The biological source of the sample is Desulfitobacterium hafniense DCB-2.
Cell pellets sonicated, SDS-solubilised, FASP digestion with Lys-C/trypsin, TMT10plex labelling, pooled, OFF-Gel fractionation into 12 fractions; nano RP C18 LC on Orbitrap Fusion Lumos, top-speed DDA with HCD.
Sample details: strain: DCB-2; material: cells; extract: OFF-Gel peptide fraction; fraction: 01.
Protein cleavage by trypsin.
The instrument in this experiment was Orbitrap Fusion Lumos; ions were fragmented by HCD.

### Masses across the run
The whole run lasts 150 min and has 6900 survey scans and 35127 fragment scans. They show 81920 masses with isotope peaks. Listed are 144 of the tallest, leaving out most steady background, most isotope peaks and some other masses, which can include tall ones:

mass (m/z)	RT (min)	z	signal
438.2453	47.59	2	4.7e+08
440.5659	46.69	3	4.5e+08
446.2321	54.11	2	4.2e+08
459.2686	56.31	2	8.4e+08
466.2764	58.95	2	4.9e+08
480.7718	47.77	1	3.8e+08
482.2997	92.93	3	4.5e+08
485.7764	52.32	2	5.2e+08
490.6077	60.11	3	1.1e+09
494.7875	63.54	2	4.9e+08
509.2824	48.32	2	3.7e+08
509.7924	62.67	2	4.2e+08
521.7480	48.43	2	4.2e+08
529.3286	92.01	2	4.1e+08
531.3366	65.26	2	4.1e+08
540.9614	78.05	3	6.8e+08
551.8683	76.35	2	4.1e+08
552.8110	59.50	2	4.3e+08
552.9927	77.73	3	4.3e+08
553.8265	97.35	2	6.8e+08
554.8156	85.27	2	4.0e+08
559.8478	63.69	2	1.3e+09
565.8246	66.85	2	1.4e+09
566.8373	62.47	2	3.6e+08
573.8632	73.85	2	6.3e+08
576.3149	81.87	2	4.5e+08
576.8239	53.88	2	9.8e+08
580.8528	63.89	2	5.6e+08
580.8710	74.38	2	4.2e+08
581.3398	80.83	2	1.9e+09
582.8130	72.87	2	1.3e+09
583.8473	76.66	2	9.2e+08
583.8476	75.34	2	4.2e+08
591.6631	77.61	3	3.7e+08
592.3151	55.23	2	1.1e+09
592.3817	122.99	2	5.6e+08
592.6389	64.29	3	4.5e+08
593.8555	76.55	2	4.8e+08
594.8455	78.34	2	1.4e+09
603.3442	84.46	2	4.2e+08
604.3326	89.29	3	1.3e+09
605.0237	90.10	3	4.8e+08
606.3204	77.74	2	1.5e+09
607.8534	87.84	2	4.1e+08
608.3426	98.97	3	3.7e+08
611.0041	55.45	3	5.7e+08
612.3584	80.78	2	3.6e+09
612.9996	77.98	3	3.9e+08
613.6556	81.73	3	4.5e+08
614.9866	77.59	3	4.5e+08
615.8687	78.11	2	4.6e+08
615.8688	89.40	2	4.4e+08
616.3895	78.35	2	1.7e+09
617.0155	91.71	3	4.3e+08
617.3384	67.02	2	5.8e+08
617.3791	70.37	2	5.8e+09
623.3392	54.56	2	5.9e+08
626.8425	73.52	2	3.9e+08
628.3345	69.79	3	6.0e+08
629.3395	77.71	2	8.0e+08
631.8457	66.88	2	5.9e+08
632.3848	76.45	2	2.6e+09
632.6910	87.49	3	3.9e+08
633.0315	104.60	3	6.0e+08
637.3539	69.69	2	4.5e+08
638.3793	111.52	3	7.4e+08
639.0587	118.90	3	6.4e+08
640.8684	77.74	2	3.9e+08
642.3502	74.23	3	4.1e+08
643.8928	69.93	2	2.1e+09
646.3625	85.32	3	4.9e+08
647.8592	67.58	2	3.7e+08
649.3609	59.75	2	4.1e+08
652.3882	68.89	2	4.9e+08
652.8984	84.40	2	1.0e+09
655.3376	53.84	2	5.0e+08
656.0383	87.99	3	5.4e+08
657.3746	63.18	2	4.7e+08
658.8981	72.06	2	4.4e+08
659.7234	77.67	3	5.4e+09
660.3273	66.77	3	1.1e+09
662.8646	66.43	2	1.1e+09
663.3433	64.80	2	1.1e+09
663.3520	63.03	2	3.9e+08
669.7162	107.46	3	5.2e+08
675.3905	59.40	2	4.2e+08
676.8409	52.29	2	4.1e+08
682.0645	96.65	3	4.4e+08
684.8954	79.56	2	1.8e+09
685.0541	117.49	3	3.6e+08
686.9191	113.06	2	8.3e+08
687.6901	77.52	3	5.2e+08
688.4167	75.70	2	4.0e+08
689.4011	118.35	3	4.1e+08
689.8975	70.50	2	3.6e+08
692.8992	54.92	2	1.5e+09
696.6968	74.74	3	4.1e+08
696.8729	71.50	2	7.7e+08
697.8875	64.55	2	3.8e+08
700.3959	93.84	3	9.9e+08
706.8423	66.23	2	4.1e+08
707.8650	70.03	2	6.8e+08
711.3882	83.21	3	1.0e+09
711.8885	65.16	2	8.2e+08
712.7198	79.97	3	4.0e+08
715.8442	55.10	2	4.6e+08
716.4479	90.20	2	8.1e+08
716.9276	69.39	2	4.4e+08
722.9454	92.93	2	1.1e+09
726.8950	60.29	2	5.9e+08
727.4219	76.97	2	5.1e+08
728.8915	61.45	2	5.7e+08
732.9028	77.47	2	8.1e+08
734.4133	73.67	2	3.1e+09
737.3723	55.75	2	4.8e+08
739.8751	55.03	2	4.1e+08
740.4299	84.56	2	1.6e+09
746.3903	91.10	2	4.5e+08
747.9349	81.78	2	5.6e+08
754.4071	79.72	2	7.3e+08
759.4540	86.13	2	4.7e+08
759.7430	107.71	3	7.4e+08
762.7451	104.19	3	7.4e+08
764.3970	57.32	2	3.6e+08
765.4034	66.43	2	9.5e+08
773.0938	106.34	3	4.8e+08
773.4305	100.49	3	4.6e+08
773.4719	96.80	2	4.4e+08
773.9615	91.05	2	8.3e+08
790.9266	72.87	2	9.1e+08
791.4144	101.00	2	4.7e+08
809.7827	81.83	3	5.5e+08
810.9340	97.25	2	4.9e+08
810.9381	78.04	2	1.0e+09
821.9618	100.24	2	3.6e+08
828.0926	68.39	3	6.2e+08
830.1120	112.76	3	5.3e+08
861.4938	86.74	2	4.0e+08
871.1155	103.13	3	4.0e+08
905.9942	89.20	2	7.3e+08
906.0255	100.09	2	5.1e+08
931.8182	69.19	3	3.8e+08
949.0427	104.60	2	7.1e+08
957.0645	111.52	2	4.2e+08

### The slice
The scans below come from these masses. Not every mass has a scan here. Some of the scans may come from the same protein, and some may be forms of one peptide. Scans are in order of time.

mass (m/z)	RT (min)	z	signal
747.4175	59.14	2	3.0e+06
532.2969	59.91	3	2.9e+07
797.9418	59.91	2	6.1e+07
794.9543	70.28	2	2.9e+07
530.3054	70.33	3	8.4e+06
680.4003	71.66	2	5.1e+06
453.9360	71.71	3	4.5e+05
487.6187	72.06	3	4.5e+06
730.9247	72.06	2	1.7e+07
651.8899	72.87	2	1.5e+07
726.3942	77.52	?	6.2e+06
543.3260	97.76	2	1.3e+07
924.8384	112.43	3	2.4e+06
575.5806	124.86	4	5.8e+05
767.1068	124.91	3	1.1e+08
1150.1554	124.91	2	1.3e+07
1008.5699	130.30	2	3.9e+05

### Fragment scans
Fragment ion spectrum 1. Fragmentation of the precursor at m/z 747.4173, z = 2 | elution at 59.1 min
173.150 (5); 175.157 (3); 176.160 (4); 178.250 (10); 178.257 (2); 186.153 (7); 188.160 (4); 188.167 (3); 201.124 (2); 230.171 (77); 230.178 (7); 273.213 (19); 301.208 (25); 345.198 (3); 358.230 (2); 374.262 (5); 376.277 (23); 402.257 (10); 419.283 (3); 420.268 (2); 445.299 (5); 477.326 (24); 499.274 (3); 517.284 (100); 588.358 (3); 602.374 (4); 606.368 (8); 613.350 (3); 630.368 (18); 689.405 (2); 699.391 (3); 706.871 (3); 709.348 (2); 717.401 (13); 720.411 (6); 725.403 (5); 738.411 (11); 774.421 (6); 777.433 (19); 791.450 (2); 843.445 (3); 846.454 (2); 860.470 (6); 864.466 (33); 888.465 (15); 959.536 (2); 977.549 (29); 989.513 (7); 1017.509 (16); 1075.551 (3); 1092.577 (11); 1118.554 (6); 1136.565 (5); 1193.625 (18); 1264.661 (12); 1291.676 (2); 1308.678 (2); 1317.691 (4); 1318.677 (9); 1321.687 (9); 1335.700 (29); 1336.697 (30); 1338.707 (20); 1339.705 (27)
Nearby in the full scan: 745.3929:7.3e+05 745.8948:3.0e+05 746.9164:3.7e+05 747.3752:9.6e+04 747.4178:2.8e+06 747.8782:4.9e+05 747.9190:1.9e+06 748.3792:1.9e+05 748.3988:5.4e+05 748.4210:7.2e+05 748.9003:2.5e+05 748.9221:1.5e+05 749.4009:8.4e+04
Ions assigned:
376.277 → y1 +K(+229.16)
477.326 → y2 +T
606.368 → y3 +E
720.411 → y4 +N
777.433 → y5 +G
864.466 → y6 +S
977.549 → y7 +I
1092.577 → y8 +D
1193.625 → y9 +T
301.208 → b1 +(+229.16)-A
402.257 → b2 +T
517.284 → b3 +D
630.368 → b4 +I
717.401 → b5 +S
774.421 → b6 +G
888.465 → b7 +N
1017.509 → b8 +E
1118.554 → b9 +T
588.358 → y3-H2O
846.454 → y6-H2O
959.536 → y7-H2O
1075.551 → y8-NH3
499.274 → b3-H2O
699.391 → b5-H2O
273.213 → a1
374.262 → a2
602.374 → a4
689.405 → a5
860.470 → a7
989.513 → a8
738.411 → precursor-H2O(2+)
201.124 → internal-IS
230.171 → whole tag
Candidates:
1. (+229.16)-ATDISGNETK(+229.16) (prob. 99%)
Protein: Putative cell wall binding repeat 2-containing protein (Dhaf_4483, B8FWI6)

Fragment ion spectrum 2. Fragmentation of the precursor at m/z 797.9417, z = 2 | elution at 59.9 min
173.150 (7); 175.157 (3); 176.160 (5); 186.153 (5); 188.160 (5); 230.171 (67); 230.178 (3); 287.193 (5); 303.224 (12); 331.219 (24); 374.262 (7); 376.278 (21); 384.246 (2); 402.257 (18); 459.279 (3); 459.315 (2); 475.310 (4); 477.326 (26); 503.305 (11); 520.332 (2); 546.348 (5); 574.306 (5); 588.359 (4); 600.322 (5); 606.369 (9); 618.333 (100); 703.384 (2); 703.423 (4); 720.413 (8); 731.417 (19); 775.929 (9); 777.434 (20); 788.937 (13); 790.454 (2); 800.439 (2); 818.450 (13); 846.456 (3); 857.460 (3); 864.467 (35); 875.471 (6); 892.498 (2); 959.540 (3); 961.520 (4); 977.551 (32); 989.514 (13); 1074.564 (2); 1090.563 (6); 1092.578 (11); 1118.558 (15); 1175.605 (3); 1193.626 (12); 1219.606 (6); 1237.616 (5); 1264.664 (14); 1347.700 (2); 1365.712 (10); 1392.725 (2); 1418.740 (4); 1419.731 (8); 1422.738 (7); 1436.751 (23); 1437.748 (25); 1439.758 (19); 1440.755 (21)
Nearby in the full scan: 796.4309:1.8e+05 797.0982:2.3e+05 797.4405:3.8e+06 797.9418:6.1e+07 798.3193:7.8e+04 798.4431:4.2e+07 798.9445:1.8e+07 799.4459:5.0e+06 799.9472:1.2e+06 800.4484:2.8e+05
Compared with scan 1, the neutral mass is about 101.05 Da heavier. Recurring here: that scan's y2, y3, y4, y5, y6, y7, y8 and y9. Shifted by that mass: that scan's b1 to 402.257 (b2 here), b2 to 503.305 (b3 here), b3 to 618.333 (b4 here), b4 to 731.417 (b5 here), b5 to 818.450 (b6 here).
Ions assigned:
376.278 → y1 +K(+229.16)
477.326 → y2 +T
606.369 → y3 +E
720.413 → y4 +N
777.434 → y5 +G
864.467 → y6 +S
977.551 → y7 +I
1092.578 → y8 +D
1193.626 → y9 +T
1264.664 → y10 +A
331.219 → b1 +(+229.16)-T
402.257 → b2 +A
503.305 → b3 +T
618.333 → b4 +D
731.417 → b5 +I
818.450 → b6 +S
875.471 → b7 +G
989.514 → b8 +N
1118.558 → b9 +E
1219.606 → b10 +T
459.315 → y2-H2O
588.359 → y3-H2O
703.384 → y4-NH3
846.456 → y6-H2O
959.540 → y7-H2O
1074.564 → y8-H2O
384.246 → b2-H2O
600.322 → b4-H2O
800.439 → b6-H2O
857.460 → b7-H2O
303.224 → a1
374.262 → a2
475.310 → a3
703.423 → a5
790.454 → a6
961.520 → a8
1090.563 → a9
788.937 → precursor-H2O(2+)
230.171 → whole tag
Candidates:
1. (+229.16)-TATDISGNETK(+229.16) (prob. 99%)
Protein: Putative cell wall binding repeat 2-containing protein (Dhaf_4483, B8FWI6)

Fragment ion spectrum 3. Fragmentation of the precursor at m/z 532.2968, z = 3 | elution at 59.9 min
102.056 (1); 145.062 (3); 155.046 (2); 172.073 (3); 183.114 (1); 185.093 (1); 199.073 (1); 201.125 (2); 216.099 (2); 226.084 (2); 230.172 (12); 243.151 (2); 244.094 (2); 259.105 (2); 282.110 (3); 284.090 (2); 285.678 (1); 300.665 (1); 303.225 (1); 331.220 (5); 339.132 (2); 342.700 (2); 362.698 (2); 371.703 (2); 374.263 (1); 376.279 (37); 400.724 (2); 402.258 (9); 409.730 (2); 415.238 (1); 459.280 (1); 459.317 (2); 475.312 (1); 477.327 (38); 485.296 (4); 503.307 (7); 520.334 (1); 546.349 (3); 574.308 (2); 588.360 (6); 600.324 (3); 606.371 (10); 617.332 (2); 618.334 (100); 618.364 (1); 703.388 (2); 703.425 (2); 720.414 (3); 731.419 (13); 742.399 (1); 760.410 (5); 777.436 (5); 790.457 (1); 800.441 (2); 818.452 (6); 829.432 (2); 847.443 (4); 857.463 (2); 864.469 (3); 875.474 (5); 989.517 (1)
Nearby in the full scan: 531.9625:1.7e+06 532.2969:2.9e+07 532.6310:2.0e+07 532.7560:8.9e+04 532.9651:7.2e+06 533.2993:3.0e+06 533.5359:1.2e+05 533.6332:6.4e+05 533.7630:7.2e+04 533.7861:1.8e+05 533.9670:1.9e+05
Same neutral mass as scan 2, in a different charge state and at about the same time. Shared peaks include that scan's b7, b8, y1, y2, y3, y4, y5 and y6.
Ions assigned:
376.279 → y1 +K(+229.16)
477.327 → y2 +T
606.371 → y3 +E
720.414 → y4 +N
777.436 → y5 +G
864.469 → y6 +S
331.220 → b1 +(+229.16)-T
402.258 → b2 +A
503.307 → b3 +T
618.334 → b4 +D
731.419 → b5 +I
818.452 → b6 +S
875.474 → b7 +G
989.517 → b8 +N
459.317 → y2-H2O
588.360 → y3-H2O
703.388 → y4-NH3
760.410 → y5-NH3
847.443 → y6-NH3
485.296 → b3-H2O
600.324 → b4-H2O
800.441 → b6-H2O
857.463 → b7-H2O
303.225 → a1
374.263 → a2
475.312 → a3
703.425 → a5
790.457 → a6
145.062 → internal-SG
172.073 → internal-GN
183.114 → internal-IS-H2O
201.125 → internal-IS
216.099 → internal-NE-CO
226.084 → internal-NE-H2O
244.094 → internal-NE
259.105 → internal-SGN
102.056 → E immonium
230.172 → whole tag
Candidates:
1. (+229.16)-TATDISGNETK(+229.16) (prob. 99%)
Protein: Putative cell wall binding repeat 2-containing protein (Dhaf_4483, B8FWI6)

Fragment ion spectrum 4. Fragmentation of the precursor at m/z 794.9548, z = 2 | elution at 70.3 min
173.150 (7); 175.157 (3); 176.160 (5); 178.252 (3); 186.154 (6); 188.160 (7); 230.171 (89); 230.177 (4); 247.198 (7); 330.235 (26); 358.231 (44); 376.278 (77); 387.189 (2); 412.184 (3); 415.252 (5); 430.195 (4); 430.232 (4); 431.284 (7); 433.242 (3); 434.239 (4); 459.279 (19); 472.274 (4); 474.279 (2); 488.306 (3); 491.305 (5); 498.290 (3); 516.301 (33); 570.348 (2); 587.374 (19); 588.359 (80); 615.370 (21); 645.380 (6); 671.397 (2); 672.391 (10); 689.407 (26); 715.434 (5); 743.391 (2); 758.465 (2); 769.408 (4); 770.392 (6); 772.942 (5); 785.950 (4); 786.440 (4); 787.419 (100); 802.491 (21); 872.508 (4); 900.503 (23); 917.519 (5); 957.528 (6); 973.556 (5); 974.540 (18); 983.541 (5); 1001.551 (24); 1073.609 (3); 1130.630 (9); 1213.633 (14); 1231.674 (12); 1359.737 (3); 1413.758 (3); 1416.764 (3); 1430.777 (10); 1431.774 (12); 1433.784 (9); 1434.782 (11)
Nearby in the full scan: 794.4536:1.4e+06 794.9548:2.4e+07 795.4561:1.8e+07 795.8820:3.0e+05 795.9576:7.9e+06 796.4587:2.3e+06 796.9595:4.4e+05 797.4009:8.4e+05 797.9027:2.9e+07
Ions assigned:
376.278 → y1 +K(+229.16)
491.305 → y2 +D
588.359 → y3 +P
689.407 → y4 +T
802.491 → y5 +I
917.519 → y6 +D
974.540 → y7 +G
1073.609 → y8 +V
1130.630 → y9 +G
1231.674 → y10 +T
358.231 → b1 +(+229.16)-Q
459.279 → b2 +T
516.301 → b3 +G
615.370 → b4 +V
672.391 → b5 +G
787.419 → b6 +D
900.503 → b7 +I
1001.551 → b8 +T
1213.633 → b10 +PD
474.279 → y2-NH3
570.348 → y3-H2O
671.397 → y4-H2O
498.290 → b3-H2O
769.408 → b6-H2O
770.392 → b6-NH3
983.541 → b8-H2O
330.235 → a1
431.284 → a2
488.306 → a3
587.374 → a4
872.508 → a7
973.556 → a8
785.950 → precursor-H2O(2+)
786.440 → precursor-NH3(2+)
387.189 → internal-GDIT
230.171 → whole tag
Candidates:
1. (+229.16)-QTGVGDITPDK(+229.16) (prob. 99%)
Protein: Putative cell wall binding repeat 2-containing protein (Dhaf_4483, B8FWI6)

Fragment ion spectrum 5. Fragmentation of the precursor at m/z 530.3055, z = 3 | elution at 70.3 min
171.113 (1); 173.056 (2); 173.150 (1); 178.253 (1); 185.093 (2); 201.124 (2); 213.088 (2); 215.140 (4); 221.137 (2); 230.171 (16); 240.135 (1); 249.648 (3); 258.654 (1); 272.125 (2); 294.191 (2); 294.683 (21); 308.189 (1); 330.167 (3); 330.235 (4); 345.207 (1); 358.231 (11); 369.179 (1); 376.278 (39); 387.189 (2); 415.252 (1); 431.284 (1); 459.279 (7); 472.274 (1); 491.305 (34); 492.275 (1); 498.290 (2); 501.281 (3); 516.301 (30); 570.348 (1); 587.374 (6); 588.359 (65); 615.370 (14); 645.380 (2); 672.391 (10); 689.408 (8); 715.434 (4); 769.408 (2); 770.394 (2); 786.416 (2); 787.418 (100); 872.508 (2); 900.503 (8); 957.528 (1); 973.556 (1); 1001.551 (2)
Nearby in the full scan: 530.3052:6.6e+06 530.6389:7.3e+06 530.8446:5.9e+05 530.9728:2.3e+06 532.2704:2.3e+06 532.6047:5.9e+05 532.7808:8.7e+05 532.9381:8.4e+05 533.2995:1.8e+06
Same neutral mass as scan 4, in a different charge state and at about the same time. The peaks in common include scan 4's b5, b6, b7, b8, y1, y2, y3 and y4.
Ions assigned:
376.278 → y1 +K(+229.16)
491.305 → y2 +D
588.359 → y3 +P
294.683 → y3(2+)
689.408 → y4 +T
345.207 → y4(2+)
358.231 → b1 +(+229.16)-Q
459.279 → b2 +T
516.301 → b3 +G
615.370 → b4 +V
672.391 → b5 +G
787.418 → b6 +D
900.503 → b7 +I
1001.551 → b8 +T
570.348 → y3-H2O
498.290 → b3-H2O
769.408 → b6-H2O
770.394 → b6-NH3
330.235 → a1
431.284 → a2
587.374 → a4
872.508 → a7
973.556 → a8
173.056 → internal-GD
185.093 → internal-PD-CO
213.088 → internal-PD
215.140 → internal-IT
272.125 → internal-VGD
330.167 → internal-DIT
387.189 → internal-GDIT
230.171 → whole tag
Candidates:
1. (+229.16)-QTGVGDITPDK(+229.16) (prob. 99%)
Protein: Putative cell wall binding repeat 2-containing protein (Dhaf_4483, B8FWI6)

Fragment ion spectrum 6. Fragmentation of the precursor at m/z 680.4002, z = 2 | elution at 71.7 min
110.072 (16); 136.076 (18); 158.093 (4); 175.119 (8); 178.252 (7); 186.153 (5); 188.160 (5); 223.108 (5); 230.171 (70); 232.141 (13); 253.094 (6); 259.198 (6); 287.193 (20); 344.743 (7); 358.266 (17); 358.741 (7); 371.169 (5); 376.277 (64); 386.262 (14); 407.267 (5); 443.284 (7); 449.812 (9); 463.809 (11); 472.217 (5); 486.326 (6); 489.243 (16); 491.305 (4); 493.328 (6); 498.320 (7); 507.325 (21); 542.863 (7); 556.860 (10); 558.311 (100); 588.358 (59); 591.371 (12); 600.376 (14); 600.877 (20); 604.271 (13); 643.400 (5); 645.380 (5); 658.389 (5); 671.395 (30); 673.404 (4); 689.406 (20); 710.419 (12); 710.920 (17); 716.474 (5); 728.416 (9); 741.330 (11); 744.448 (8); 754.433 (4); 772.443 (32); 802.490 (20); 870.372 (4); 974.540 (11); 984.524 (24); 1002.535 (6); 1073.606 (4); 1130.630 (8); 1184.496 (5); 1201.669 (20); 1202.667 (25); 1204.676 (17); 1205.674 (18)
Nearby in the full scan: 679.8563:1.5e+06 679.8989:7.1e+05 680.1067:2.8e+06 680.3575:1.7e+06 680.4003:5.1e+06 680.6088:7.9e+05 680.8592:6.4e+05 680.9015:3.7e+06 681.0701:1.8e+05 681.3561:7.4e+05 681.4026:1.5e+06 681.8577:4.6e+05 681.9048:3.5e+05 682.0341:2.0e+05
Compared with scan 5, this peptide measures about 229.11 Da lighter. The peaks in common include scan 5's y1, y2, y3 and y4. Shifted by that mass: that scan's b3 to 287.193 (b1 here), b4 to 386.262 (b2 here), b5 to 443.284 (b3 here), b6 to 558.311 (b4 here), b7 to 671.395 (b5 here).
Ions assigned:
376.277 → y1 +K(+229.16)
491.305 → y2 +D
588.358 → y3 +P
689.406 → y4 +T
802.490 → y5 +I
974.540 → y7 +GD
1073.606 → y8 +V
287.193 → b1 +(+229.16)-G
386.262 → b2 +V
443.284 → b3 +G
558.311 → b4 +D
671.395 → b5 +I
772.443 → b6 +T
984.524 → b8 +PD
754.433 → b6-H2O
259.198 → a1
358.266 → a2
643.400 → a5
744.448 → a6
230.171 → whole tag
Candidates:
1. (+229.16)-GVGDITPDK(+229.16) (prob. 99%)
Protein: Putative cell wall binding repeat 2-containing protein (Dhaf_4483, B8FWI6)

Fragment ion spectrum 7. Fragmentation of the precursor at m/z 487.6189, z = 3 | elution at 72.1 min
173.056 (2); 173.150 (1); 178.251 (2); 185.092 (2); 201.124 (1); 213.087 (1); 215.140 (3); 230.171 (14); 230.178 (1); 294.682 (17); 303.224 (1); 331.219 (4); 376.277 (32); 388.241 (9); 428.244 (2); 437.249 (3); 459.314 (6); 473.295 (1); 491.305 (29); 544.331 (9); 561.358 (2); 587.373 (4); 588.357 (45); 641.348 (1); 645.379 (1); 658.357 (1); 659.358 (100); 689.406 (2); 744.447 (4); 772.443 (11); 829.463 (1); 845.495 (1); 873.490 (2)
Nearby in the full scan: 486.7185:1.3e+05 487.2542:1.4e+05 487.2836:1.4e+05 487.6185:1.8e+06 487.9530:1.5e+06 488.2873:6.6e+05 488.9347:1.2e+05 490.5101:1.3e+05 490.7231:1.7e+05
Against scan 6, this peptide measures about 101.05 Da heavier. The peaks in common include scan 6's y1, y2, y3 and y4. Moved by the same mass: that scan's b1 to 388.241 (b2 here), b3 to 544.331 (b4 here), b4 to 659.358 (b5 here), b5 to 772.443 (b6 here), b6 to 873.490 (b7 here).
Ions assigned:
376.277 → y1 +K(+229.16)
491.305 → y2 +D
588.357 → y3 +P
294.682 → y3(2+)
689.406 → y4 +T
331.219 → b1 +(+229.16)-T
388.241 → b2 +G
544.331 → b4 +VG
659.358 → b5 +D
772.443 → b6 +I
873.490 → b7 +T
473.295 → y2-H2O
641.348 → b5-H2O
303.224 → a1
459.314 → a3
744.447 → a6
845.495 → a7
173.056 → internal-GD
185.092 → internal-PD-CO
213.087 → internal-PD
215.140 → internal-IT
230.171 → whole tag
Candidates:
1. (+229.16)-TGVGDITPDK(+229.16) (prob. 99%)
Protein: Putative cell wall binding repeat 2-containing protein (Dhaf_4483, B8FWI6)

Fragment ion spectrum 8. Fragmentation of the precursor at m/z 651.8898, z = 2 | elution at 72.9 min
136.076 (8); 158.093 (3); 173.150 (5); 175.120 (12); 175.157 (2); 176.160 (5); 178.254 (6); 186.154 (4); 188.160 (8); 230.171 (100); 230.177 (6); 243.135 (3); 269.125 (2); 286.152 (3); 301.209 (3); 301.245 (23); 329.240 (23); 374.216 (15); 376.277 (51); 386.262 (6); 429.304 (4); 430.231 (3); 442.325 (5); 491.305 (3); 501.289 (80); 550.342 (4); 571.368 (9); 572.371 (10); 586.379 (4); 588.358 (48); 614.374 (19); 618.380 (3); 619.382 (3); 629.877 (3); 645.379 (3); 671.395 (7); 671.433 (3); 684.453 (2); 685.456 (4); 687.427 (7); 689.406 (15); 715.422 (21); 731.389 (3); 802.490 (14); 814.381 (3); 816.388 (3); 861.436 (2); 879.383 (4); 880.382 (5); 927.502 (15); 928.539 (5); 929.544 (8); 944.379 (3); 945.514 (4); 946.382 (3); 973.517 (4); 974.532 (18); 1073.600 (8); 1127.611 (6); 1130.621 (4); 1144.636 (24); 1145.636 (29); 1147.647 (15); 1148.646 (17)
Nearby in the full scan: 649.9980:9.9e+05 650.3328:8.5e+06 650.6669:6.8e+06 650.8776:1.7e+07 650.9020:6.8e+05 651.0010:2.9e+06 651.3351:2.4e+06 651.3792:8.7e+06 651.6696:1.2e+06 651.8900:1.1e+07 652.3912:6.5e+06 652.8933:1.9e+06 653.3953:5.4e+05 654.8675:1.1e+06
Compared with scan 6, the neutral mass is about 57.02 Da lighter. The peaks in common include that scan's y1, y2, y3, y4, y5 and y7. Shifted by that mass: that scan's b2 to 329.240 (b1 here), b3 to 386.262 (b2 here), b4 to 501.289 (b3 here), b5 to 614.374 (b4 here), b6 to 715.422 (b5 here).
Ions assigned:
376.277 → y1 +K(+229.16)
491.305 → y2 +D
588.358 → y3 +P
689.406 → y4 +T
802.490 → y5 +I
974.532 → y7 +GD
329.240 → b1 +(+229.16)-V
386.262 → b2 +G
501.289 → b3 +D
614.374 → b4 +I
715.422 → b5 +T
927.502 → b7 +PD
671.395 → y4-H2O
301.245 → a1
586.379 → a4
687.427 → a5
230.171 → whole tag
Candidates:
1. (+229.16)-VGDITPDK(+229.16) (prob. 99%)
Protein: Putative cell wall binding repeat 2-containing protein (Dhaf_4483, B8FWI6)

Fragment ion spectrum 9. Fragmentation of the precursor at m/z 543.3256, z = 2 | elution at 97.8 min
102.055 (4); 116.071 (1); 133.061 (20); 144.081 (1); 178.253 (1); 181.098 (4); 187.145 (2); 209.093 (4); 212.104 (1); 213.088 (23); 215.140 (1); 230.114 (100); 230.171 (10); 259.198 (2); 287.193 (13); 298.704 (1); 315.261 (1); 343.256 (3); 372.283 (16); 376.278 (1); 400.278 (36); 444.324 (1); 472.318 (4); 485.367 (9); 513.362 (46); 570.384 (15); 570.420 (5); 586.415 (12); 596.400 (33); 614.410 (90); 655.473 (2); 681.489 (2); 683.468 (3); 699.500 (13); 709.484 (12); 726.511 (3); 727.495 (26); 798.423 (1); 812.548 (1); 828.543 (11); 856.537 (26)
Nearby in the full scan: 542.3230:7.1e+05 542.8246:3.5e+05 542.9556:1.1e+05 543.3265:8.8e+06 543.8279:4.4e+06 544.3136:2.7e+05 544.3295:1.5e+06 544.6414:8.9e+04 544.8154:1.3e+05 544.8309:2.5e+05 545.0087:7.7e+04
Ions assigned:
133.061 → y1 +N
230.114 → y2 +P
287.193 → b1 +(+229.16)-G
400.278 → b2 +L
513.362 → b3 +L
614.410 → b4 +T
727.495 → b5 +I
856.537 → b6 +E
212.104 → y2-H2O
213.088 → y2-NH3
596.400 → b4-H2O
709.484 → b5-H2O
259.198 → a1
372.283 → a2
485.367 → a3
586.415 → a4
699.500 → a5
828.543 → a6
187.145 → internal-LT-CO
215.140 → internal-LT
102.055 → E immonium
230.171 → whole tag
Candidates:
1. (+229.16)-GLLTIEPN (prob. 99%)
Protein: Putative cell wall binding repeat 2-containing protein (Dhaf_4483, B8FWI6)

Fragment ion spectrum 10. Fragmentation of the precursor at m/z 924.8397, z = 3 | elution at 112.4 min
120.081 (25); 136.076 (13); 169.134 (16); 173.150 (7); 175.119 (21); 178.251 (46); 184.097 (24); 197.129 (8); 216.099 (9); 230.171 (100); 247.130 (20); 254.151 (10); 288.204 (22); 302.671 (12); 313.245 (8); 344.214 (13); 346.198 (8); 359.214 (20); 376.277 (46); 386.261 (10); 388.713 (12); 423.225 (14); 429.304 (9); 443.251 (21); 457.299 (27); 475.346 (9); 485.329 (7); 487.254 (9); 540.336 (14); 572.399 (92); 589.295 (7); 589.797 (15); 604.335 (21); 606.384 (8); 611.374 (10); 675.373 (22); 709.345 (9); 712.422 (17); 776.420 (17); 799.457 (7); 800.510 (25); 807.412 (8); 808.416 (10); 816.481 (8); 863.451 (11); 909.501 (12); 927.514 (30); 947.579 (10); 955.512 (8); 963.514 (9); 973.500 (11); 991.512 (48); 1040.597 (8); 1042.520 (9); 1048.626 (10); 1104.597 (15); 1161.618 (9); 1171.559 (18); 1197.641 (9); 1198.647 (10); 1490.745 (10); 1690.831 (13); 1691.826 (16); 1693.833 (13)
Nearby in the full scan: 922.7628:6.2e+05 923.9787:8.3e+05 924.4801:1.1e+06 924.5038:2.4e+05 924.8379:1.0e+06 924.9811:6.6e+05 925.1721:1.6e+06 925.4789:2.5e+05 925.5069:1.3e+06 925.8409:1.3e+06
Ions assigned:
376.277 → y1 +K(+229.16)
475.346 → y2 +V
572.399 → y3 +P
800.510 → y4 +K(+100.02)
947.579 → y5 +F
1048.626 → y6 +T
344.214 → b1 +(+229.16)-N
457.299 → b2 +L
604.335 → b3 +M(+15.99)
675.373 → b4 +A
776.420 → b5 +T
863.451 → b6 +S
991.512 → b7 +Q
1104.597 → b8 +I
1161.618 → b9 +G
540.336 → b3-CH4SO
611.374 → b4-CH4SO
712.422 → b5-CH4SO
799.457 → b6-CH4SO
927.514 → b7-CH4SO
973.500 → b7-H2O
1040.597 → b8-CH4SO
429.304 → a2
963.514 → a7
120.081 → F immonium
230.171 → whole tag
Candidates:
1. (+229.16)-NLM(+15.99)ATSQIGTLSDFTFK(+100.02)PVK(+229.16) (prob. 90%)
Protein: Putative cell wall binding repeat 2-containing protein (Dhaf_4483, B8FWI6)

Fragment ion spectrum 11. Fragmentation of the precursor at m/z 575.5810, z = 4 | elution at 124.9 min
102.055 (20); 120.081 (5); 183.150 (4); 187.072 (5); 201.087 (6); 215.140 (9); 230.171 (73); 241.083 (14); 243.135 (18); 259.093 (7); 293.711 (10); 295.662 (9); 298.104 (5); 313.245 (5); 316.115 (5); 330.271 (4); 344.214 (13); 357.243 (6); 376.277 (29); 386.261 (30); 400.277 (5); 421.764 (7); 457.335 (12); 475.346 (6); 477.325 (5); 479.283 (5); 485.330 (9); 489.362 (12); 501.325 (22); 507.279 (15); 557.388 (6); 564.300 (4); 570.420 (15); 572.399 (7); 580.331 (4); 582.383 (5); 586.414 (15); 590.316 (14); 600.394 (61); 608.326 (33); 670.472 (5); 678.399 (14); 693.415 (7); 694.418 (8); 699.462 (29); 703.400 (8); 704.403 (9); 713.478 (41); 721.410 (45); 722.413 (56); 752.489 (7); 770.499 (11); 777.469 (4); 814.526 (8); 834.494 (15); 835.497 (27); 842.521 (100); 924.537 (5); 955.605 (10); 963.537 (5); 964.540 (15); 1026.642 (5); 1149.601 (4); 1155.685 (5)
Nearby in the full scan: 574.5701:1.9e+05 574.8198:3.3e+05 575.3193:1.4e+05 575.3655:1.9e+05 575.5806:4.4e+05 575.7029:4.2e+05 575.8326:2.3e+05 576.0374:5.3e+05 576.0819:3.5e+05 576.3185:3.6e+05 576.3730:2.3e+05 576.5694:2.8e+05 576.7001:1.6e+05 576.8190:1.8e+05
Ions assigned:
376.277 → y1 +K(+229.16)
477.325 → y2 +T
678.399 → y4 +SN
777.469 → y5 +V
924.537 → y6 +F
344.214 → b1 +(+229.16)-N
507.279 → b2 +Y
608.326 → b3 +T
721.410 → b4 +L
834.494 → b5 +L
963.537 → b6 +E
1149.601 → b8 +EG
590.316 → b3-H2O
703.400 → b4-H2O
479.283 → a2
580.331 → a3
693.415 → a4
298.104 → internal-EEG-H2O
316.115 → internal-EEG
102.055 → E immonium
120.081 → F immonium
230.171 → whole tag
Candidates:
1. (+229.16)-NYTLLEEGLIFVSNTK(+229.16) (prob. 99%)
Protein: Putative cell wall binding repeat 2-containing protein (Dhaf_4483, B8FWI6)

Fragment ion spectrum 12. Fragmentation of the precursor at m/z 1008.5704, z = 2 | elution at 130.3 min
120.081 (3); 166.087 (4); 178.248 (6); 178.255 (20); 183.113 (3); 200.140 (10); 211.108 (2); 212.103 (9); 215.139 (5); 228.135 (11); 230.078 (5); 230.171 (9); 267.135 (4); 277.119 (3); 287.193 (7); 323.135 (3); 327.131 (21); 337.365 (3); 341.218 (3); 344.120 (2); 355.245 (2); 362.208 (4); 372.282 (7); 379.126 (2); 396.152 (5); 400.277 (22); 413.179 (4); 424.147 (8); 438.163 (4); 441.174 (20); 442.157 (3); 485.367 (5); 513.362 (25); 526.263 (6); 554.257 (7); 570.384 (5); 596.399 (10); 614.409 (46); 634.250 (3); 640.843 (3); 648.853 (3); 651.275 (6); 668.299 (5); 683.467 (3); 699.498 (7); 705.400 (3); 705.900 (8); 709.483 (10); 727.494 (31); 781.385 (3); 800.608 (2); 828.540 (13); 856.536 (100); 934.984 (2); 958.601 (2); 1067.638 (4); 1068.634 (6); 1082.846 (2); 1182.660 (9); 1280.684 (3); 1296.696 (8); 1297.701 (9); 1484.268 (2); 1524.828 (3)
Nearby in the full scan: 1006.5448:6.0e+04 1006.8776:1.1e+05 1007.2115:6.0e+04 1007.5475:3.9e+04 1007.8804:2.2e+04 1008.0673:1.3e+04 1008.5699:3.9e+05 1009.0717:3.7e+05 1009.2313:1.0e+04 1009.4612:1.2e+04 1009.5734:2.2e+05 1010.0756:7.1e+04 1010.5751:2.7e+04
Relative to scan 9, the neutral mass is about 930.49 Da heavier. Shared peaks include scan 9's b1, b2, b3, b4, b5 and b6.
Ions assigned:
166.087 → y1 +F
267.135 → y2 +T
287.193 → b1 +(+229.16)-G
400.277 → b2 +L
513.362 → b3 +L
614.409 → b4 +T
727.494 → b5 +I
856.536 → b6 +E
1067.638 → b8 +PN
1182.660 → b9 +D
1296.696 → b10 +N
362.208 → y3-H2O
596.399 → b4-H2O
709.483 → b5-H2O
372.282 → a2
485.367 → a3
699.498 → a5
828.540 → a6
200.140 → internal-NL-CO
212.103 → internal-PN
215.139 → internal-LT
228.135 → internal-NL
230.078 → internal-ND
327.131 → internal-PND
341.218 → internal-LNL
344.120 → internal-NDN
441.174 → internal-PNDN
554.257 → internal-PNDNL
668.299 → internal-PNDNLN
120.081 → F immonium
230.171 → whole tag
1297.701 → b10 isotope
Candidates:
1. (+229.16)-GLLTIEPNDNLNLLTF (prob. 99%)
Protein: Putative cell wall binding repeat 2-containing protein (Dhaf_4483, B8FWI6)

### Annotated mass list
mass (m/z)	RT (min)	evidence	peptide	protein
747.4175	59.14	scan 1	(+229.16)-ATDISGNETK(+229.16)	Putative cell wall binding repeat 2-containing protein (B8FWI6)
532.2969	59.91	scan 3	(+229.16)-TATDISGNETK(+229.16)	Putative cell wall binding repeat 2-containing protein (B8FWI6)
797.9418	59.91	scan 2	(+229.16)-TATDISGNETK(+229.16)	Putative cell wall binding repeat 2-containing protein (B8FWI6)
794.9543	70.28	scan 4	(+229.16)-QTGVGDITPDK(+229.16)	Putative cell wall binding repeat 2-containing protein (B8FWI6)
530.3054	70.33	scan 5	(+229.16)-QTGVGDITPDK(+229.16)	Putative cell wall binding repeat 2-containing protein (B8FWI6)
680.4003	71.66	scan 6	(+229.16)-GVGDITPDK(+229.16)	Putative cell wall binding repeat 2-containing protein (B8FWI6)
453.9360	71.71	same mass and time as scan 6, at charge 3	(+229.16)-GVGDITPDK(+229.16)	Putative cell wall binding repeat 2-containing protein (B8FWI6)
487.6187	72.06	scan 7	(+229.16)-TGVGDITPDK(+229.16)	Putative cell wall binding repeat 2-containing protein (B8FWI6)
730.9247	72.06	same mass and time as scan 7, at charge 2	(+229.16)-TGVGDITPDK(+229.16)	Putative cell wall binding repeat 2-containing protein (B8FWI6)
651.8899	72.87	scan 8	(+229.16)-VGDITPDK(+229.16)	Putative cell wall binding repeat 2-containing protein (B8FWI6)
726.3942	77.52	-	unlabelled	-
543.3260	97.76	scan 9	(+229.16)-GLLTIEPN	Putative cell wall binding repeat 2-containing protein (B8FWI6)
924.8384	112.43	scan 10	(+229.16)-NLM(+15.99)ATSQIGTLSDFTFK(+100.02)PVK(+229.16)	Putative cell wall binding repeat 2-containing protein (B8FWI6)
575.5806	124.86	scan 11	(+229.16)-NYTLLEEGLIFVSNTK(+229.16)	Putative cell wall binding repeat 2-containing protein (B8FWI6)
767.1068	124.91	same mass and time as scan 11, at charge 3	(+229.16)-NYTLLEEGLIFVSNTK(+229.16)	Putative cell wall binding repeat 2-containing protein (B8FWI6)
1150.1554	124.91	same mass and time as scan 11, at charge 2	(+229.16)-NYTLLEEGLIFVSNTK(+229.16)	Putative cell wall binding repeat 2-containing protein (B8FWI6)
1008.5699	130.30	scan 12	(+229.16)-GLLTIEPNDNLNLLTF	Putative cell wall binding repeat 2-containing protein (B8FWI6)

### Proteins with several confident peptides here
- Scans 1, 2, 3, 4, 5, 6, 7, 8, 9, 10, 11 and 12: 10 peptides of Putative cell wall binding repeat 2-containing protein (Dhaf_4483, B8FWI6). These scans cover residues 448-474, 494-513 and 530-556 of its 1135 residues.